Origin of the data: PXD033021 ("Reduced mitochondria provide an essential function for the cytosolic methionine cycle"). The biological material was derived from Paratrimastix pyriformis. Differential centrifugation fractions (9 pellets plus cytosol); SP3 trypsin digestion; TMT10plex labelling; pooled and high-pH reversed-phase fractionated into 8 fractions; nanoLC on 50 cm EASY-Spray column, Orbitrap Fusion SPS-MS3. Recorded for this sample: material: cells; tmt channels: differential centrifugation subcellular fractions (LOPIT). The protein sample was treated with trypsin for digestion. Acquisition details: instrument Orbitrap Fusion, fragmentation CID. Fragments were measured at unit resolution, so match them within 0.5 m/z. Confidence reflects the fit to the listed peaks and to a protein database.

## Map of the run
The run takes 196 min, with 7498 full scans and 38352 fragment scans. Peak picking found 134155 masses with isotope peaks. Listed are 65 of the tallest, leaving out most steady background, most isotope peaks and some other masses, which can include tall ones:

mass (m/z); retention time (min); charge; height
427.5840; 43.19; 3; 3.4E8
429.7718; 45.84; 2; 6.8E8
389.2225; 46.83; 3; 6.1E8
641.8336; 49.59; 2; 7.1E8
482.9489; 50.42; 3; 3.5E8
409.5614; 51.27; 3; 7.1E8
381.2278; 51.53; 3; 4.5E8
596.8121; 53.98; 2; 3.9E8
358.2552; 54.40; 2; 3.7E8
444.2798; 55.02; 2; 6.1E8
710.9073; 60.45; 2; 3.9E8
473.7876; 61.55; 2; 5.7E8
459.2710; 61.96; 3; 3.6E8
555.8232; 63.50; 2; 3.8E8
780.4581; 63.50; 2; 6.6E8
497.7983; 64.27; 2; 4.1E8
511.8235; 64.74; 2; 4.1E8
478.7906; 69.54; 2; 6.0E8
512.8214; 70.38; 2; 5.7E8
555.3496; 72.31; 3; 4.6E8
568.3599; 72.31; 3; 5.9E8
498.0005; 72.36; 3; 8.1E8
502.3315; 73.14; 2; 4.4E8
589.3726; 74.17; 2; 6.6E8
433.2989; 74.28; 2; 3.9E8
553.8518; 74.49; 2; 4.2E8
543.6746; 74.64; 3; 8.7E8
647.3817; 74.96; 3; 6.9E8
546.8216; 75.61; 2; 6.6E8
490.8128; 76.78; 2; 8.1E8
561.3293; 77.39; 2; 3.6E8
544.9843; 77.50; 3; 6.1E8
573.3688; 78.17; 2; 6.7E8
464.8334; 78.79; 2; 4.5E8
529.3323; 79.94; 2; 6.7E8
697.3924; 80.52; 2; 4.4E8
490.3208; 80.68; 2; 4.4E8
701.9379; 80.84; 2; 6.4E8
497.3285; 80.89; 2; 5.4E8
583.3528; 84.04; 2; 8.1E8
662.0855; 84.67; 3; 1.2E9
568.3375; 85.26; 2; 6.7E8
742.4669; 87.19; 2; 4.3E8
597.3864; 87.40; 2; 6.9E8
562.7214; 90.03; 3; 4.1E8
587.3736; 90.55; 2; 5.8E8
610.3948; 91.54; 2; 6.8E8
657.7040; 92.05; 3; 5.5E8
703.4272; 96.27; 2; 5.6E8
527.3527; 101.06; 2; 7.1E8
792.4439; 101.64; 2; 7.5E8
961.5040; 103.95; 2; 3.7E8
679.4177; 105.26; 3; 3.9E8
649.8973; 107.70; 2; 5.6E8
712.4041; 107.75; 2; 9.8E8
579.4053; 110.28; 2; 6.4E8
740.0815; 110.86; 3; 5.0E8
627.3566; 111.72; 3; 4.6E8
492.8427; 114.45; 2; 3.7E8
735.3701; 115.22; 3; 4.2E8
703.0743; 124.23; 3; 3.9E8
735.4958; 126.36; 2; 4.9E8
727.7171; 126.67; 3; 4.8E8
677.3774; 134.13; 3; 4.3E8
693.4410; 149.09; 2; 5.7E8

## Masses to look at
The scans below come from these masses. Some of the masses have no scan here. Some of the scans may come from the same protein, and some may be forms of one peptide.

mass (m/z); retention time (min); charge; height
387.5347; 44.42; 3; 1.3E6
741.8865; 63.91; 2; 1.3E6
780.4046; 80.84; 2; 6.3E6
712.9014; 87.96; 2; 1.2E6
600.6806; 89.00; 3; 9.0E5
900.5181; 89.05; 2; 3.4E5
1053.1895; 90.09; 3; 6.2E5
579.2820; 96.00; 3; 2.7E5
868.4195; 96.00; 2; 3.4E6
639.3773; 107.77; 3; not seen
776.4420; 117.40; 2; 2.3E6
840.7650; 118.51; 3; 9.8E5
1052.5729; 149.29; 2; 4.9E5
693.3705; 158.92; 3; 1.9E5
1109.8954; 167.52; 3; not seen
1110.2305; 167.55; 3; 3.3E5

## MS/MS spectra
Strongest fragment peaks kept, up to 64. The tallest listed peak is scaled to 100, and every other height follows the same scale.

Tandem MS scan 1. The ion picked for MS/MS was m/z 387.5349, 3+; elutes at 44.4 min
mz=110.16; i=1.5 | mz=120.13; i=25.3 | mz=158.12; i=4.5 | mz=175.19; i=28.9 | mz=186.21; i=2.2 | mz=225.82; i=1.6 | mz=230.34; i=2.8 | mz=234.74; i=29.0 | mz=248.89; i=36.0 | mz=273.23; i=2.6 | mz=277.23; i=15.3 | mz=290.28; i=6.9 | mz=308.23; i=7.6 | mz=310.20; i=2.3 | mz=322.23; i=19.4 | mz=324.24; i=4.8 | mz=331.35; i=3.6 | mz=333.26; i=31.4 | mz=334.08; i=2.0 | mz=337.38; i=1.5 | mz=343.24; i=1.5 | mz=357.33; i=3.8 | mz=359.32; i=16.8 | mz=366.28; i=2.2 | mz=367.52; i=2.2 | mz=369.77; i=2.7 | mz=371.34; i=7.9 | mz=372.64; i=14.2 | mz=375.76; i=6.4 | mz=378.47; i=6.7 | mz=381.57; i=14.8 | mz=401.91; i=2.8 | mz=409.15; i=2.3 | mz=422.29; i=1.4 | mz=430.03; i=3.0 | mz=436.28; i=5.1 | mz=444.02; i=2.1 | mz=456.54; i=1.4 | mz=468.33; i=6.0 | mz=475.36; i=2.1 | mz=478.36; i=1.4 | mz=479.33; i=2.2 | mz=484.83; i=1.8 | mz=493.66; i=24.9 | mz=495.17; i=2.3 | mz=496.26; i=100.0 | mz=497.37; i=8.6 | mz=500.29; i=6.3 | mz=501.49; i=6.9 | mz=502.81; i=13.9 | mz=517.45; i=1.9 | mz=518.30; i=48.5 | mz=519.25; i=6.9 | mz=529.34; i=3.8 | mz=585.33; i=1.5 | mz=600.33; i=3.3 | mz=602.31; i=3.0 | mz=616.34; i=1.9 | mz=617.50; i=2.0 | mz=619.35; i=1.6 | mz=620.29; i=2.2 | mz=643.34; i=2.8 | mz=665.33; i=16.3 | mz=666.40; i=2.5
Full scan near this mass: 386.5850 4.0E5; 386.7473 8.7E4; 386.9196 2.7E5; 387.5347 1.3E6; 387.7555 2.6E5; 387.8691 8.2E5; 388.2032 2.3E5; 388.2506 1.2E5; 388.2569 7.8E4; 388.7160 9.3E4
Identified fragments:
175.19  y1 +R
518.30  y4 +DEV
665.33  y5 +F
333.26  y5^2
401.91  y6^2 +H
359.32  b1 +[+229.1629]-E
496.26  b2 +H
248.89  b2^2
643.34  b3 +F
322.23  b3^2
493.66  b6^2 +DEV
158.12  y1-NH3
500.29  y4-H2O
331.35  a1
468.33  a2
381.57  p-H2O^3
120.13  Imm-F
497.37  b2 M+1
519.25  y4 M+1
666.40  y5 M+1
Assignment: [+229.1629]-EHFDEVR
Assignment confidence: tentative, 60%
Source protein: Cleavage and polyadenylation specificity factor 73 (PAPYR_7461, A0ABQ8UFM2), if the peptide is right

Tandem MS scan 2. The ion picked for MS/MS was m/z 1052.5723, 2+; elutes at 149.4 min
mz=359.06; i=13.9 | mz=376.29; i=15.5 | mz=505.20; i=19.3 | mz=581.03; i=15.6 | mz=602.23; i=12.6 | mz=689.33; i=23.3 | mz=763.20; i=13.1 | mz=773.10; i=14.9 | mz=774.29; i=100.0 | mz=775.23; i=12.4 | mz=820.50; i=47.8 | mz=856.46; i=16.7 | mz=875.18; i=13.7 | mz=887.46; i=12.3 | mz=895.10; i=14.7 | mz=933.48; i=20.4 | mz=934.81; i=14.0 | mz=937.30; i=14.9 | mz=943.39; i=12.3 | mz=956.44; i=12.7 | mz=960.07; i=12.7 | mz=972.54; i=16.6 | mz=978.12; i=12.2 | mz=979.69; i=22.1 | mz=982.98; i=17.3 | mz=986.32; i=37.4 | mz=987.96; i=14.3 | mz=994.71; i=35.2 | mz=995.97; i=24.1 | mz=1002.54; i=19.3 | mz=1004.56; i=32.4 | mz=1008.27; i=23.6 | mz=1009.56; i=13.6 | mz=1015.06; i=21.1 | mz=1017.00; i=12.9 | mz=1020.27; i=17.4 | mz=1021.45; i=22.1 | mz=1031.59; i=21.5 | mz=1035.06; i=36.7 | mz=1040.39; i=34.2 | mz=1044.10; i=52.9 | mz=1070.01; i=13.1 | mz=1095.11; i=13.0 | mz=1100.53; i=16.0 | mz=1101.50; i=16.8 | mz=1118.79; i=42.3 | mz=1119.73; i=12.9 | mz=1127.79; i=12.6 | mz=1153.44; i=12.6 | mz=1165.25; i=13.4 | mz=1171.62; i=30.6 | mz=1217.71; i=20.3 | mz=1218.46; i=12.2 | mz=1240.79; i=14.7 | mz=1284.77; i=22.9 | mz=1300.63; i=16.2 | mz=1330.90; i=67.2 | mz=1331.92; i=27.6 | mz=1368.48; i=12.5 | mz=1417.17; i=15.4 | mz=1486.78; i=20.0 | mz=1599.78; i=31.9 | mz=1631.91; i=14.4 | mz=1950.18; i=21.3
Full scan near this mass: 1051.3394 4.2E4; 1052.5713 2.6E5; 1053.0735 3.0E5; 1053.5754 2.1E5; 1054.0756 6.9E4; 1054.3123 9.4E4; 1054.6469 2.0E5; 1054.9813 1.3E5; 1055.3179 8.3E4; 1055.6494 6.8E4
Identified fragments: no ion series assigned
Assignment: unidentified

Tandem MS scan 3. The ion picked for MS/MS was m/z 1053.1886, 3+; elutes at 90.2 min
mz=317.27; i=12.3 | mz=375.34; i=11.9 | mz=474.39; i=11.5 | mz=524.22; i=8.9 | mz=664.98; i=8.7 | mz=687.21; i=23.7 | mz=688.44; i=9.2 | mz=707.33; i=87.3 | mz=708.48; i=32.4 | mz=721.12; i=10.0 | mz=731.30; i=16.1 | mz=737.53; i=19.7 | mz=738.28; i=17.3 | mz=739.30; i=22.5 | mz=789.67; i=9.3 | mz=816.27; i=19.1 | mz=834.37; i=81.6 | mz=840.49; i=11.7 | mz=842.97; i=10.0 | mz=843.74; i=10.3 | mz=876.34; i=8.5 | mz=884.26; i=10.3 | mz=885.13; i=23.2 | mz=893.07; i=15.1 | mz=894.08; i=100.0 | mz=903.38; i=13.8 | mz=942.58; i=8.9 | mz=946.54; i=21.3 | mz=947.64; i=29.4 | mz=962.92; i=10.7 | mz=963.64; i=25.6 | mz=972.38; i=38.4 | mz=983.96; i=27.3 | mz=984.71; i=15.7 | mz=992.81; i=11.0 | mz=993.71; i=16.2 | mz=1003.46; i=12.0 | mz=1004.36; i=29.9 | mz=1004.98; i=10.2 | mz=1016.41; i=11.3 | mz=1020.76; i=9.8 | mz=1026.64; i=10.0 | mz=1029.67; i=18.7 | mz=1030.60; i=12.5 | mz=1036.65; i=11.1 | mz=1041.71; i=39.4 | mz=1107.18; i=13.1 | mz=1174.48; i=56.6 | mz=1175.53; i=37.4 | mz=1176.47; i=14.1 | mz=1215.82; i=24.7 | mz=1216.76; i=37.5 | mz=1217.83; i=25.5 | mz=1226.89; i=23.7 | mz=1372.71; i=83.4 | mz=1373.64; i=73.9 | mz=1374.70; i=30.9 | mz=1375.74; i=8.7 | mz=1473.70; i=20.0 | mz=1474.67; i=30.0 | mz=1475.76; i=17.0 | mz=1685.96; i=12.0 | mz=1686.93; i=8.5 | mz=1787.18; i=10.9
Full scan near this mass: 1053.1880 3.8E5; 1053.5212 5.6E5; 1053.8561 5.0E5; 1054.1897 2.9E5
Identified fragments:
375.34  y3 +AER
816.27  y7
903.38  y8 +S
1174.48  y11 +PSS
1473.70  y14 +TPT
737.53  y14^2
972.38  y19^2
317.27  b1 +[+229.1629]-S
707.33  b5
946.54  b8 +PAA
1215.82  b11 +TPA
842.97  b16^2
992.81  b19^2 +TPT
962.92  y19-H2O^2
1029.67  b9-H2O
834.37  b16-H2O^2
1372.71  y13 or y28^2
708.48  b5 M+1
1030.60  b9-H2O M+1
1175.53  y11 M+1
Assignment: [+229.1629]-SPPPVPAATPAPEATATPTPSSSPNDDAER
Assignment confidence: good, 90%
Source protein: Peptide-N-asparagine amidase (PAPYR_2577, A0ABQ8UPM8)

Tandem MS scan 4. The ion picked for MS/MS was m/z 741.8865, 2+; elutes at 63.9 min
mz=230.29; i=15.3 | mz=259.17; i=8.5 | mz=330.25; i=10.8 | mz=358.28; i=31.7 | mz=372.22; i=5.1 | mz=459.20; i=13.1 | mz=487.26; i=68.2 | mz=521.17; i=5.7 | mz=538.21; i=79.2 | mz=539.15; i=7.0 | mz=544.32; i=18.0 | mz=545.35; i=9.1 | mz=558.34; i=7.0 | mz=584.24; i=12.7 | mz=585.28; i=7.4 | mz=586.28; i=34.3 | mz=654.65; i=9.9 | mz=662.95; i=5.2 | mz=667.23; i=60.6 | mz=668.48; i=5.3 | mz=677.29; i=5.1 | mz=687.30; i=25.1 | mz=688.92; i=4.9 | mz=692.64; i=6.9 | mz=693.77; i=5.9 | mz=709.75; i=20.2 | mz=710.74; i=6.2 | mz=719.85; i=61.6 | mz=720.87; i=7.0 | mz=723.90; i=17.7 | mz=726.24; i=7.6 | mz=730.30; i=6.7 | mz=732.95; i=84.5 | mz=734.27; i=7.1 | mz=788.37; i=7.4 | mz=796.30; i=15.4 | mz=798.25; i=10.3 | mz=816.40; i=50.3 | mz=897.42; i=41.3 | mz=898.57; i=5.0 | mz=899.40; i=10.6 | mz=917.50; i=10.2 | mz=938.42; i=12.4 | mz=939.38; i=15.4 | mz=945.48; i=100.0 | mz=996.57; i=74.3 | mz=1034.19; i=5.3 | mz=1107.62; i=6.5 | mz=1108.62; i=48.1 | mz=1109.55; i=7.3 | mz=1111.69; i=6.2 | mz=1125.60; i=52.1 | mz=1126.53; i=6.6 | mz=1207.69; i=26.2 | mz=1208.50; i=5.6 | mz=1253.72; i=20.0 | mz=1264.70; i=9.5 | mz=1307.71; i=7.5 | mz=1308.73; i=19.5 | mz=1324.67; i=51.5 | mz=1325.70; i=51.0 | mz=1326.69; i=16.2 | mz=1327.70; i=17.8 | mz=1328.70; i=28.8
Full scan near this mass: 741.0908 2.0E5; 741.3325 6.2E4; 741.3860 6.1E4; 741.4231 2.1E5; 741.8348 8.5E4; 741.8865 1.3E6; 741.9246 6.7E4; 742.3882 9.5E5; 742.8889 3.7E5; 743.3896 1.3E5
Identified fragments:
538.21  y4
667.23  y5 +E
796.30  y6 +E
897.42  y7 +T
996.57  y8 +V
1125.60  y9 +E
358.28  b1 +[+229.1629]-Q
487.26  b2 +E
586.28  b3 +V
687.30  b4 +T
816.40  b5 +E
945.48  b6 +E
1108.62  b7 +Y
1207.69  b8 +V
1308.73  b9 +T
259.17  y2-NH3
521.17  y4-NH3
1107.62  y9-H2O
798.25  b5-H2O
330.25  a1
459.20  a2
558.34  a3
788.37  a5
917.50  a6
732.95  p-H2O^2
539.15  y4 M+1
898.57  y7 M+1
1109.55  b7 M+1
1126.53  y9 M+1
1208.50  b8 M+1
Assignment: [+229.1629]-QEVTEEYVTR
Assignment confidence: firm, 99%
Source protein: Peptide-N-asparagine amidase (PAPYR_2577, A0ABQ8UPM8)

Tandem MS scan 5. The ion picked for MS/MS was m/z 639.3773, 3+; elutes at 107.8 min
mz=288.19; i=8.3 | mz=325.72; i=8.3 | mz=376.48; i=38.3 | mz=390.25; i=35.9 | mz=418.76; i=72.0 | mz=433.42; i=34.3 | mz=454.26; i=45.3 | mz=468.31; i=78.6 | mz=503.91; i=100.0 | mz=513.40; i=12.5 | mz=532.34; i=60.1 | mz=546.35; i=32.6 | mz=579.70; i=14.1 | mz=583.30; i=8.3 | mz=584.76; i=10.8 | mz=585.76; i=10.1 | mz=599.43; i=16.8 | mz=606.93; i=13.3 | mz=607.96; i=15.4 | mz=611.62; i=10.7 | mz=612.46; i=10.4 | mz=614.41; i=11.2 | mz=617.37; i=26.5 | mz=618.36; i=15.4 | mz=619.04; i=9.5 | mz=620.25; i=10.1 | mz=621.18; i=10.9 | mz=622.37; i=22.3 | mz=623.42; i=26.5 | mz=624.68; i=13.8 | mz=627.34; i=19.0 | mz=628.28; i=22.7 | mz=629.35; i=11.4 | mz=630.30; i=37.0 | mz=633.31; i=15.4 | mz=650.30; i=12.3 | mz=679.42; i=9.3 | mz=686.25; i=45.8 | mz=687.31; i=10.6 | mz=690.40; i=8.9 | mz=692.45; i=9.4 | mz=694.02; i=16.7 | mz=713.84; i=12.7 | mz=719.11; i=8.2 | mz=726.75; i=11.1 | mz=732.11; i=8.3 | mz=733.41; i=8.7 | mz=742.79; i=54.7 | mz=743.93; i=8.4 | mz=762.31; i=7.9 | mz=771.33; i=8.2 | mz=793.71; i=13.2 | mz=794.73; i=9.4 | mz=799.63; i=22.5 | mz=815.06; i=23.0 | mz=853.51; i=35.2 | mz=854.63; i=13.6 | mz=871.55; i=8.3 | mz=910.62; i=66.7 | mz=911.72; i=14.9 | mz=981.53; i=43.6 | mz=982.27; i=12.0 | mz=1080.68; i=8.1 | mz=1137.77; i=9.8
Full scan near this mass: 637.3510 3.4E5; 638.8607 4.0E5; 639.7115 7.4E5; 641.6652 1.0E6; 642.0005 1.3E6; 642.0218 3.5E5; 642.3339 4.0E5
Identified fragments:
288.19  y2 +LR
853.51  y7
910.62  y8 +G
981.53  y9 +A
1080.68  y10 +V
1137.77  y11 +G
650.30  b4
325.72  b4^2
390.25  b5^2 +E
418.76  b6^2 +G
468.31  b7^2 +V
503.91  b8^2 +A
532.34  b9^2 +G
815.06  b14^2
871.55  b15^2 +L
762.31  b5-NH3
854.63  y7 M+1
911.72  y8 M+1
Assignment: [+229.1629]-VPSHEGVAGPILLELR
Assignment confidence: firm, 99%
Source protein: Cleavage and polyadenylation specificity factor 73 (PAPYR_7461, A0ABQ8UFM2)

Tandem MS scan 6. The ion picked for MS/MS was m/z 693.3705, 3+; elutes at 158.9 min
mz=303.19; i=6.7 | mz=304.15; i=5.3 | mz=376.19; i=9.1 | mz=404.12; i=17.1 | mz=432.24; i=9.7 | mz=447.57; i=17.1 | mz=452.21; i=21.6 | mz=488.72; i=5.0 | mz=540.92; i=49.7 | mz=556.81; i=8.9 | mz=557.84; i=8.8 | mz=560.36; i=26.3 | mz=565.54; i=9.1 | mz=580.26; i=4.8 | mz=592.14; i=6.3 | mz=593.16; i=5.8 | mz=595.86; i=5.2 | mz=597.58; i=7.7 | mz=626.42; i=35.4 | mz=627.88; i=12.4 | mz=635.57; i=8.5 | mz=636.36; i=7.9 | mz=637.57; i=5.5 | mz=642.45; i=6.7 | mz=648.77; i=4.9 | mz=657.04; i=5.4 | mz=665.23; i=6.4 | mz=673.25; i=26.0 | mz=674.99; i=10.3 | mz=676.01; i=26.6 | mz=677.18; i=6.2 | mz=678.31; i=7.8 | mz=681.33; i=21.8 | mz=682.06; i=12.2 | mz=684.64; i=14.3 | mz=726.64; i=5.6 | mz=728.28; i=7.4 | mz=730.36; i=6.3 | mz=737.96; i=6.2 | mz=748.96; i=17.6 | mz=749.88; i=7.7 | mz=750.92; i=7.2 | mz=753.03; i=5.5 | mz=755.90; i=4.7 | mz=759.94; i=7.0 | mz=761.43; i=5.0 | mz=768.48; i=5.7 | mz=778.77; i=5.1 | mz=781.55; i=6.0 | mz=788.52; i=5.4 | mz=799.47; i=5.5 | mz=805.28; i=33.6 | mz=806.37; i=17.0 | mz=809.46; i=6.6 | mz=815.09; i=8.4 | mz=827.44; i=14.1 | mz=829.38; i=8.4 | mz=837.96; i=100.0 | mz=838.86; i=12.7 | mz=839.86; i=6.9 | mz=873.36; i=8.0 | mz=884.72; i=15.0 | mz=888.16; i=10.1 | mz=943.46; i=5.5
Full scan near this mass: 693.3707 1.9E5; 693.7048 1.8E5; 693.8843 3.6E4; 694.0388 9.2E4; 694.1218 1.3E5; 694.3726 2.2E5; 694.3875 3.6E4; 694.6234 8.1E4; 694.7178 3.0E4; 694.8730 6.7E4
Identified fragments:
432.24  y3 +QER
560.36  y4 +Q
673.25  y5 +I
873.36  y7 +SL
626.42  y11^2
676.01  y12^2 +V
837.96  y15^2 +PQV
303.19  b2 +[+42.0106]-ME
404.12  b3 +T
728.28  b6 +PQV
827.44  b7 +V
759.94  b14^2
888.16  b16^2 +QQ
768.48  y6-H2O
809.46  b7-H2O
815.09  b15-H2O^2
376.19  a3
Assignment: [+42.0106]-METPQVVPPAISLIQQER
Assignment confidence: firm, 99%
Source protein: CCA tRNA nucleotidyltransferase (PAPYR_3789, A0ABQ8UP47)

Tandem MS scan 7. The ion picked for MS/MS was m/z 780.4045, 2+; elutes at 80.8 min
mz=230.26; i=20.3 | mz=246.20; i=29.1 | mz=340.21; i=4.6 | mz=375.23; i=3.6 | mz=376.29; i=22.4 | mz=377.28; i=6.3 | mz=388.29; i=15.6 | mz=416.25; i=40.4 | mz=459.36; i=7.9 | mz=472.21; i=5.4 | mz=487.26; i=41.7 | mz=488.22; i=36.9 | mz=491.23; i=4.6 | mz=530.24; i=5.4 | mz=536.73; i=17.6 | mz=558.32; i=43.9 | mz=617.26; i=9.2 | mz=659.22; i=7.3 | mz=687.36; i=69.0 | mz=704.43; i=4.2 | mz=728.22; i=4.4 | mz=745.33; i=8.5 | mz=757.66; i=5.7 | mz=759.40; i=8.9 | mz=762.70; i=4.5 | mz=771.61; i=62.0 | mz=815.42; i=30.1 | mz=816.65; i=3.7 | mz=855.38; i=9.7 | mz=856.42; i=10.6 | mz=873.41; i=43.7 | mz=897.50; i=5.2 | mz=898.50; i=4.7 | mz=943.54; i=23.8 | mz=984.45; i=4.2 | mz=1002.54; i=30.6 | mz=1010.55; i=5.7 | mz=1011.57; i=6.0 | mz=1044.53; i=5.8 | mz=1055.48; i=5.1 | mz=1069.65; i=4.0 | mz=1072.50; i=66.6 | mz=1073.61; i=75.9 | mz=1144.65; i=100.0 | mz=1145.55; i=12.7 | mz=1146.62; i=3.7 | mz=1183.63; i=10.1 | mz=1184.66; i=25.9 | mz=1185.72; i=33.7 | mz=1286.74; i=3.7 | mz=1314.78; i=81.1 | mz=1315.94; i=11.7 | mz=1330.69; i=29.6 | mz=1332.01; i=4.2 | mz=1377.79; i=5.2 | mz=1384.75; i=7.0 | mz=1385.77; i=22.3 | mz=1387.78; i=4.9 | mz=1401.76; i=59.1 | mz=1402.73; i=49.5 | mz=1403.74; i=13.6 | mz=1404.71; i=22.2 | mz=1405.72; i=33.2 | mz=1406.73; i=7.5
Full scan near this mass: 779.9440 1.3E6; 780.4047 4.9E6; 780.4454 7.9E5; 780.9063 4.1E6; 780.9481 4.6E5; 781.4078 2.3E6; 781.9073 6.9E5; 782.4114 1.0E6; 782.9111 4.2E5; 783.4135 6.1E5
Identified fragments:
246.20  y2 +AR
375.23  y3 +E
617.26  y5 +EL
745.33  y6 +Q
873.41  y7 +Q
1002.54  y8 +E
1073.61  y9 +A
1144.65  y10 +A
416.25  b1 +[+229.1629]-W
487.26  b2 +A
558.32  b3 +A
687.36  b4 +E
815.42  b5 +Q
943.54  b6 +Q
1072.50  b7 +E
1185.72  b8 +L
1314.78  b9 +E
1385.77  b10 +A
855.38  y7-H2O
856.42  y7-NH3
984.45  y8-H2O
388.29  a1
459.36  a2
530.24  a3
1044.53  a7
1286.74  a9
771.61  p-H2O^2
1145.55  y10 M+1
1315.94  b9 M+1
Assignment: [+229.1629]-WAAEQQELEAR
Assignment confidence: firm, 99%
Source protein: Peptide-N-asparagine amidase (PAPYR_2577, A0ABQ8UPM8)

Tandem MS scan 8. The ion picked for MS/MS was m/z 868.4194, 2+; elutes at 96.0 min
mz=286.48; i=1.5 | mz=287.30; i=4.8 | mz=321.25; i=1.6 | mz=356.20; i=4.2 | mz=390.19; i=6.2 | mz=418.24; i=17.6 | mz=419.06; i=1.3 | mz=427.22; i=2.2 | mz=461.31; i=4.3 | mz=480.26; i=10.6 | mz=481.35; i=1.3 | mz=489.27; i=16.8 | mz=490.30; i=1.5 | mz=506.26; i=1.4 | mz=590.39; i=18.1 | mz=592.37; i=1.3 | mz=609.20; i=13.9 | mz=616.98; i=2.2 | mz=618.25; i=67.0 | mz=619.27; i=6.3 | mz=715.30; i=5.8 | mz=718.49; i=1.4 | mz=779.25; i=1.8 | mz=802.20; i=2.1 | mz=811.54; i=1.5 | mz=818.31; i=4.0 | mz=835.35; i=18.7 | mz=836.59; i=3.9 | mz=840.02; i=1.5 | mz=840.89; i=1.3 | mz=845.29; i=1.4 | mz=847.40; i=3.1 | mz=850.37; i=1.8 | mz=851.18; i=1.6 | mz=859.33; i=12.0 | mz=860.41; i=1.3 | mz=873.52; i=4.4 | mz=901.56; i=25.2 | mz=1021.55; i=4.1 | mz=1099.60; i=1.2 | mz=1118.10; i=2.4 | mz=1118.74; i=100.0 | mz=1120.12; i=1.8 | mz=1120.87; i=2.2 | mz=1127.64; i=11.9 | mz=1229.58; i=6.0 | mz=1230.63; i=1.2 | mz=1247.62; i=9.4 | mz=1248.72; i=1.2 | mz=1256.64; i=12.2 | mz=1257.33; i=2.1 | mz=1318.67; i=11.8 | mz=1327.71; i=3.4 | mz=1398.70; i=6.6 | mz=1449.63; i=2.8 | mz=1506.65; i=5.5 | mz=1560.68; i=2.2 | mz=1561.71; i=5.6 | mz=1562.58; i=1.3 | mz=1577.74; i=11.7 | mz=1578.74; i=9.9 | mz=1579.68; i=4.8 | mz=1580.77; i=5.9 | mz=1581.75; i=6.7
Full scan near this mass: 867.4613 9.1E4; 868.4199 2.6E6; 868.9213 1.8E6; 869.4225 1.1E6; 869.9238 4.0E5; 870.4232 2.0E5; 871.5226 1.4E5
Identified fragments:
480.26  y4
609.20  y5 +E
835.35  y7 +PE
1021.55  y8 +W
1118.74  y9 +P
1247.62  y10 +E
1318.67  y11 +A
1449.63  y12 +M
287.30  b1 +[+229.1629]-G
418.24  b2 +M
489.27  b3 +A
618.25  b4 +E
715.30  b5 +P
901.56  b6 +W
1127.64  b8 +PE
1256.64  b9 +E
1327.71  b10 +A
1398.70  b11 +A
1561.71  b12 +Y
818.31  y7-NH3
1229.58  y10-H2O
390.19  a2
461.31  a3
590.39  a4
873.52  a6
859.33  p-H2O^2
419.06  b2 M+1
481.35  y4 M+1
490.30  b3 M+1
619.27  b4 M+1
1248.72  y10 M+1
1562.58  b12 M+1
Assignment: [+229.1629]-GMAEPWPEEAAYR
Assignment confidence: firm, 99%
Source protein: Peptide-N-asparagine amidase (PAPYR_2577, A0ABQ8UPM8)

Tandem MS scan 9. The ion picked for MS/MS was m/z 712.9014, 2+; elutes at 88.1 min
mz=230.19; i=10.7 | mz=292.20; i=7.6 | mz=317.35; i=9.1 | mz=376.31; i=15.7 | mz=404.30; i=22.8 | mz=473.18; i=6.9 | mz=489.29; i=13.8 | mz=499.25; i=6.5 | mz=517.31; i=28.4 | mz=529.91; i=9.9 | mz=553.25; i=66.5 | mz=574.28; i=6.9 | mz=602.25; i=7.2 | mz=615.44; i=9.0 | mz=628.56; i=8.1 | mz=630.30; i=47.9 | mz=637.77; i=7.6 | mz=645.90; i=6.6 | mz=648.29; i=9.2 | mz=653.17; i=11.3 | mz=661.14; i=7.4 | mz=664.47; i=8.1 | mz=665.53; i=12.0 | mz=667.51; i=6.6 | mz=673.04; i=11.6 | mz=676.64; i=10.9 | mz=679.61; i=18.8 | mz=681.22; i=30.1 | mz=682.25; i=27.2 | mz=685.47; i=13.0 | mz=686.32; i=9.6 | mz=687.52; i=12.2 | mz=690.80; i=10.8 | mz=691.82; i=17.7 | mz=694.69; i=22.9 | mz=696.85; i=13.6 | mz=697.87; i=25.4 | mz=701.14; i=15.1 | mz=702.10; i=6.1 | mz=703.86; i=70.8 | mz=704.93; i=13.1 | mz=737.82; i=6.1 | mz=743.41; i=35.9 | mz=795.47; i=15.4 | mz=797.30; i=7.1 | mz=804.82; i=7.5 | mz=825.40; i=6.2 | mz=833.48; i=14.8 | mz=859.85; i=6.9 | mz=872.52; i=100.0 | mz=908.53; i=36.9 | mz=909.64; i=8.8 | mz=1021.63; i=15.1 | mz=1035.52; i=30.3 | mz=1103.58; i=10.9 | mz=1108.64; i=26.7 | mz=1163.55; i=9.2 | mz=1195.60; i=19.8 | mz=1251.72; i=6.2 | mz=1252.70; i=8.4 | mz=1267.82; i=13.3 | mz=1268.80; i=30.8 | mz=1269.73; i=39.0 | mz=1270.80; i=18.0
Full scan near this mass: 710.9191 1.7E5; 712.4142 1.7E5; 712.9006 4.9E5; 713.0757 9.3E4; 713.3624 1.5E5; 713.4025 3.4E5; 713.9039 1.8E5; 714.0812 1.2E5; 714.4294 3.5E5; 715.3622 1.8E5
Identified fragments:
553.25  y4
795.47  y6 +IE
908.53  y7 +L
1021.63  y8 +I
1108.64  y9 +S
317.35  b1 +[+229.1629]-S
404.30  b2 +S
517.31  b3 +I
630.30  b4 +L
743.41  b5 +I
872.52  b6 +E
1035.52  b7 +Y
1163.55  b8 +Q
499.25  b3-H2O
376.31  a2
489.29  a3
602.25  a4
703.86  p-H2O^2
909.64  y7 M+1
Assignment: [+229.1629]-SSILIEYQSR
Assignment confidence: firm, 99%
Source protein: Cleavage and polyadenylation specificity factor 73 (PAPYR_7461, A0ABQ8UFM2)

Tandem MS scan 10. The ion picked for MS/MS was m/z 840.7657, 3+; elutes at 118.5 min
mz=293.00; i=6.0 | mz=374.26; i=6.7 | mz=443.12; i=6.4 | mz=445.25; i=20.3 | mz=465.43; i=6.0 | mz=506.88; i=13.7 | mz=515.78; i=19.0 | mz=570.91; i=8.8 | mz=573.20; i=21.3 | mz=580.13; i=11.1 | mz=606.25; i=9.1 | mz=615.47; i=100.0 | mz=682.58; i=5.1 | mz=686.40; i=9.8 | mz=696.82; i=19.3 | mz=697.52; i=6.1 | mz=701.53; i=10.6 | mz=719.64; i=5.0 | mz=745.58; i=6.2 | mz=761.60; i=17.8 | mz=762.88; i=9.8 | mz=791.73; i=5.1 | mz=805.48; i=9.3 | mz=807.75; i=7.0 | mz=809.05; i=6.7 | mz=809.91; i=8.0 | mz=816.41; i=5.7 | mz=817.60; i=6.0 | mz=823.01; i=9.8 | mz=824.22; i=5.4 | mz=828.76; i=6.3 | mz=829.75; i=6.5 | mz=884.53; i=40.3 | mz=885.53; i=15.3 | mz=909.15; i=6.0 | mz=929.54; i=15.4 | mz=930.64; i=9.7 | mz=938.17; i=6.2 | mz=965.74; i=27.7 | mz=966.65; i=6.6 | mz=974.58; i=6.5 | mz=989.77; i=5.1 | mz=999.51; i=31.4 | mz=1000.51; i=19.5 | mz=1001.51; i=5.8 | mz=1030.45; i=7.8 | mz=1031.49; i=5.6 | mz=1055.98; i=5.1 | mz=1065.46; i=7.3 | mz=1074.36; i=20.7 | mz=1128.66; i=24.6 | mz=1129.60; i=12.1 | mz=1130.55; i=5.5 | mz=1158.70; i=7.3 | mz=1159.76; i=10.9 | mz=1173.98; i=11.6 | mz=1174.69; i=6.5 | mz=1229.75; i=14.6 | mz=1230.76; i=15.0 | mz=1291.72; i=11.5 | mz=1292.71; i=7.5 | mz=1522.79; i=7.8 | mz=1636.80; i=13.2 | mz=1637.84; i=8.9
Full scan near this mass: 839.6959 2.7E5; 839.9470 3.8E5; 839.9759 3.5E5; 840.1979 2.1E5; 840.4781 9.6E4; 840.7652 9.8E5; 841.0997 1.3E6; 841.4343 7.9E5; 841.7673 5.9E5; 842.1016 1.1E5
Identified fragments:
374.26  y3 +QAR
445.25  y4 +A
573.20  y5 +Q
686.40  y6 +L
884.53  y8 +PT
999.51  y9 +D
1128.66  y10 +E
1291.72  y11 +Y
701.53  b5
816.41  b6 +D
929.54  b7 +L
515.78  b8^2 +T
1158.70  b9 +Q
580.13  b9^2
1229.75  b10 +A
615.47  b10^2
696.82  b11^2 +Y
761.60  b12^2 +E
1636.80  b13 +D
974.58  b16^2 +PTL
1074.36  b18^2 +QA
1173.98  b20^2 +QA
809.91  b13-H2O^2
909.15  b15-H2O^2
965.74  b16-H2O^2
885.53  y8 M+1
930.64  b7 M+1
1000.51  y9 M+1
1129.60  y10 M+1
1292.71  y11 M+1
1637.84  b13 M+1
Assignment: [+229.1629]-VN[+0.9840]GTVDLTQAYEDPTLQAQAR
Assignment confidence: good, 90%
Source protein: Peptide-N-asparagine amidase (PAPYR_2577, A0ABQ8UPM8)

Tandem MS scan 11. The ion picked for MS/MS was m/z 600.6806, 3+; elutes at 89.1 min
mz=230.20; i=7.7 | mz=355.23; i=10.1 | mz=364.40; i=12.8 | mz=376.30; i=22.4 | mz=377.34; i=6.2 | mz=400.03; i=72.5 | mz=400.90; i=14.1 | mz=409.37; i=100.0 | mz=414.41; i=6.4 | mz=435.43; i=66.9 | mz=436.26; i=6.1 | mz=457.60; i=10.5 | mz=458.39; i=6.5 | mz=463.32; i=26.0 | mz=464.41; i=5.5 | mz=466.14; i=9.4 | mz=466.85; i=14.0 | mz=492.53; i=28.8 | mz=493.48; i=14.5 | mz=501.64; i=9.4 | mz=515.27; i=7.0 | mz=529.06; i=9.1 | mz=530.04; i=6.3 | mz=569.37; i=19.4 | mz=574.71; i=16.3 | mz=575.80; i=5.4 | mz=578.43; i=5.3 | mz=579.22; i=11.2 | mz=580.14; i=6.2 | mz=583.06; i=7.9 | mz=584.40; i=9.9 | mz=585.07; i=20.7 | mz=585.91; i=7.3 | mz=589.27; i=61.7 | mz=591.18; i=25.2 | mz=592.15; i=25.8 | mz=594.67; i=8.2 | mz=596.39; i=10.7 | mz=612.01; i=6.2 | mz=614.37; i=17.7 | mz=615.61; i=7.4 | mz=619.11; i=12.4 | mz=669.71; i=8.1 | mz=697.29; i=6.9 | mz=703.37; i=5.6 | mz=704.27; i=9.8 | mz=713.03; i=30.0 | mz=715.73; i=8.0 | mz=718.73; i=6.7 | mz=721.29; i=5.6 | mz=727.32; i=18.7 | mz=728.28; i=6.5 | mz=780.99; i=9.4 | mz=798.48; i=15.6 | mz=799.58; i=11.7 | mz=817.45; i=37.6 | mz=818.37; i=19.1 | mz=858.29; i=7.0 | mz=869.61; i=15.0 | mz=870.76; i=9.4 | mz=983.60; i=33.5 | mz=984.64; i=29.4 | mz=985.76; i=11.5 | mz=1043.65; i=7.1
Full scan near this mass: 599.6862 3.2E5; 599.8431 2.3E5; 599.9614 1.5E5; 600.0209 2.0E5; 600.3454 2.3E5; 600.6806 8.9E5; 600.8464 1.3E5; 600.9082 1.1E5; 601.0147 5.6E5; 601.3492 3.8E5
Identified fragments:
376.30  y1 +K[+229.1629]
463.32  y2 +S
817.45  y5 +PEQ
409.37  y5^2
466.14  y6^2 +N
501.64  y7^2 +A
515.27  b3 +[+229.1629]-DVA
614.37  b4 +V
727.32  b5 +I
364.40  b5^2
798.48  b6 +A
400.03  b6^2
869.61  b7 +A
435.43  b7^2
983.60  b8 +N
492.53  b8^2
713.03  b12^2
703.37  y4-NH3
596.39  b4-H2O or b10-H2O^2
594.67  p-H2O^3
377.34  y1 M+1
464.41  y2 M+1
728.28  b5 M+1
818.37  y5 M+1
870.76  b7 M+1
Assignment: [+229.1629]-DVAVIAANPEQSK[+229.1629]
Assignment confidence: firm, 99%
Source protein: CCA tRNA nucleotidyltransferase (PAPYR_3789, A0ABQ8UP47)

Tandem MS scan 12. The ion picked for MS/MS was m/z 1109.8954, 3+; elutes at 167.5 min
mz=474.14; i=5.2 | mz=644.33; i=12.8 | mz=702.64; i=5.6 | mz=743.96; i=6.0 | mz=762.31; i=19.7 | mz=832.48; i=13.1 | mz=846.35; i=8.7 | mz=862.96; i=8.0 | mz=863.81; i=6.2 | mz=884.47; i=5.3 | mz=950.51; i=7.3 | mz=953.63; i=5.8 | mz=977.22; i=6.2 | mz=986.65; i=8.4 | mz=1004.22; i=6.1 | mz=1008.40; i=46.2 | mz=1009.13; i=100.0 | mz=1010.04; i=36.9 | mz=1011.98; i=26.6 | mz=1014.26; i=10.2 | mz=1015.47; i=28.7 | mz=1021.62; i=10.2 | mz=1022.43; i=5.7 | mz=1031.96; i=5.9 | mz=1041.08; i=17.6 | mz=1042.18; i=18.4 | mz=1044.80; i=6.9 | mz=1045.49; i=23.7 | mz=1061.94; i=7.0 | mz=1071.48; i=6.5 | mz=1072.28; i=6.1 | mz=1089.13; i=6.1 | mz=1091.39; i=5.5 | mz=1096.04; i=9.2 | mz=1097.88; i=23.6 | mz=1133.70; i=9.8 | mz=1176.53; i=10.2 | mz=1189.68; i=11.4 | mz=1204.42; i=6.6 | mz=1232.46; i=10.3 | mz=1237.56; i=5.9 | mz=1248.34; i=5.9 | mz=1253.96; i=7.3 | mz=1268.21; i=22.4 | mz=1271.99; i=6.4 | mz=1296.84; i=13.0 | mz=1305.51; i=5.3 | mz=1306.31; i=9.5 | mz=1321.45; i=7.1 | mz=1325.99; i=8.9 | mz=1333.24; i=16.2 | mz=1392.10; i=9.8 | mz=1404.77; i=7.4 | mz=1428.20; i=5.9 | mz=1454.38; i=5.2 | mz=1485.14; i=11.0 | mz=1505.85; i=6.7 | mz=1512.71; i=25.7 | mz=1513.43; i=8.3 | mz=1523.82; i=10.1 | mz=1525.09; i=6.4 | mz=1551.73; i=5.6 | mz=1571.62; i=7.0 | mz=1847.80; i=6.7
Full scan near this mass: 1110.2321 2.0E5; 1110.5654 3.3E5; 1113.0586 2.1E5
Identified fragments:
474.14  y4
644.33  y6 +GL
832.48  y8 +GM
1176.53  y11 +DQT
1305.51  y12 +E
1404.77  y13 +V
846.35  y16^2 +TGQ
1097.88  y20^2
986.65  b7
1133.70  b8 +F
1296.84  b9 +Y
1523.82  b11 +NI
1011.98  b16^2
1428.20  b24^2
950.51  y18-H2O^2
1089.13  y20-H2O^2
1505.85  b11-H2O
953.63  b15-H2O^2
1268.21  b21-H2O^2
1454.38  b25-H2O^2
Assignment: [+229.1629]-DLTINSLFYNINTGQVEDQTGMGLADLR
Assignment confidence: good, 90%
Source protein: CCA tRNA nucleotidyltransferase (PAPYR_3789, A0ABQ8UP47)

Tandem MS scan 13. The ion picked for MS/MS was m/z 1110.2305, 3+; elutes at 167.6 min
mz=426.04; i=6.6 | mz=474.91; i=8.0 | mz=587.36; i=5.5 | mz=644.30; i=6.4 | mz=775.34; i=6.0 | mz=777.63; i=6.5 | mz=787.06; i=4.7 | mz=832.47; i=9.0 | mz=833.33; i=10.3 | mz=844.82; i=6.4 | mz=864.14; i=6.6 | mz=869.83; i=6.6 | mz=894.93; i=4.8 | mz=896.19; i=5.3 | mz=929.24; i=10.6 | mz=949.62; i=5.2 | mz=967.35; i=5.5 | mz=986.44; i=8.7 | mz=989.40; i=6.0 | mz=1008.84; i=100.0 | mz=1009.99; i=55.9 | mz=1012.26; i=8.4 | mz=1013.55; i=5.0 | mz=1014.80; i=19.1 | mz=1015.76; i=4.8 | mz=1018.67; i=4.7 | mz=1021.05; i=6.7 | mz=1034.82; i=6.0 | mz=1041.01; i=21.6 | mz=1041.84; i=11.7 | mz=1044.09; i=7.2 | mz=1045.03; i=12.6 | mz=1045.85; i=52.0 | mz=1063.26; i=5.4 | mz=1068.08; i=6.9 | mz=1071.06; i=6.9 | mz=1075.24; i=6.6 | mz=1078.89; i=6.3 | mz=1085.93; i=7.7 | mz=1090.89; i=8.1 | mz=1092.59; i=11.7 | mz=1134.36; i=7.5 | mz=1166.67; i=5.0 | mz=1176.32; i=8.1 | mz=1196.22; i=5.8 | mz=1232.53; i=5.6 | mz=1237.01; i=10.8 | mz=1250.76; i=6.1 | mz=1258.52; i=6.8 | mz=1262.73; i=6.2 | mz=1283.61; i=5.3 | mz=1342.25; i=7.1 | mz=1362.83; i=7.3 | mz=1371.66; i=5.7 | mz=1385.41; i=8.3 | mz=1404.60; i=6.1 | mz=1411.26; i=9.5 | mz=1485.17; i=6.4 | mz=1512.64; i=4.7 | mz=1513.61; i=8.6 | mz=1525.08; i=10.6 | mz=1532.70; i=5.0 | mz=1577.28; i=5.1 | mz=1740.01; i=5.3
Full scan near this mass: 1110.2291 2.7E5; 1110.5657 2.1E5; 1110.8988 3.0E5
Identified fragments:
587.36  y5
644.30  y6 +G
775.34  y7 +M
832.47  y8 +G
1176.32  y11 +DQT
1404.60  y13 +VE
1532.70  y14 +Q
1385.41  y25^2
986.44  b7
1012.26  b16^2
1577.28  b27^2
Assignment: [+229.1629]-DLTINSLFYNINTGQVEDQTGMGLADLR as its M+1 isotope
Assignment confidence: good, 85%
Source protein: CCA tRNA nucleotidyltransferase (PAPYR_3789, A0ABQ8UP47)

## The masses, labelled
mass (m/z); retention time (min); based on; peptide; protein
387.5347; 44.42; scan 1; [+229.1629]-EHFDEVR (uncertain); Cleavage and polyadenylation specificity factor 73 (A0ABQ8UFM2), if the peptide is right
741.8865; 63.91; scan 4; [+229.1629]-QEVTEEYVTR; Peptide-N-asparagine amidase (A0ABQ8UPM8)
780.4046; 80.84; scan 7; [+229.1629]-WAAEQQELEAR; Peptide-N-asparagine amidase (A0ABQ8UPM8)
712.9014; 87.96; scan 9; [+229.1629]-SSILIEYQSR; Cleavage and polyadenylation specificity factor 73 (A0ABQ8UFM2)
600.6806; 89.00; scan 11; [+229.1629]-DVAVIAANPEQSK[+229.1629]; CCA tRNA nucleotidyltransferase (A0ABQ8UP47)
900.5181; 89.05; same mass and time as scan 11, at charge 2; [+229.1629]-DVAVIAANPEQSK[+229.1629]; CCA tRNA nucleotidyltransferase (A0ABQ8UP47)
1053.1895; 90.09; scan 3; [+229.1629]-SPPPVPAATPAPEATATPTPSSSPNDDAER; Peptide-N-asparagine amidase (A0ABQ8UPM8)
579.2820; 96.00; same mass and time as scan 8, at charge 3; [+229.1629]-GMAEPWPEEAAYR; Peptide-N-asparagine amidase (A0ABQ8UPM8)
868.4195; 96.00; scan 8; [+229.1629]-GMAEPWPEEAAYR; Peptide-N-asparagine amidase (A0ABQ8UPM8)
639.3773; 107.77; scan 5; [+229.1629]-VPSHEGVAGPILLELR; Cleavage and polyadenylation specificity factor 73 (A0ABQ8UFM2)
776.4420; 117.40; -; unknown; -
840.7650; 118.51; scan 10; [+229.1629]-VN[+0.9840]GTVDLTQAYEDPTLQAQAR; Peptide-N-asparagine amidase (A0ABQ8UPM8)
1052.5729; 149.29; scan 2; unknown; -
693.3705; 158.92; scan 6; [+42.0106]-METPQVVPPAISLIQQER; CCA tRNA nucleotidyltransferase (A0ABQ8UP47)
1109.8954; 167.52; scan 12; [+229.1629]-DLTINSLFYNINTGQVEDQTGMGLADLR; CCA tRNA nucleotidyltransferase (A0ABQ8UP47)
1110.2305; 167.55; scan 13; [+229.1629]-DLTINSLFYNINTGQVEDQTGMGLADLR as its M+1 isotope; CCA tRNA nucleotidyltransferase (A0ABQ8UP47)

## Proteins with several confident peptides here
- Scans 3, 4, 7, 8 and 10: 5 peptides of Peptide-N-asparagine amidase (PAPYR_2577, A0ABQ8UPM8). These scans cover residues 76-105, 170-190, 295-307, 436-445 and 470-480 of its 507 residues.
- Scans 5 and 9: 2 peptides of Cleavage and polyadenylation specificity factor 73 (PAPYR_7461, A0ABQ8UFM2). These scans cover residues 21-30 and 849-864 of its 930 residues. Scan 1 may belong here too.
- Scans 6, 11, 12 and 13: 3 peptides of CCA tRNA nucleotidyltransferase (PAPYR_3789, A0ABQ8UP47). These scans cover residues 1-18, 85-97 and 142-169 of its 527 residues.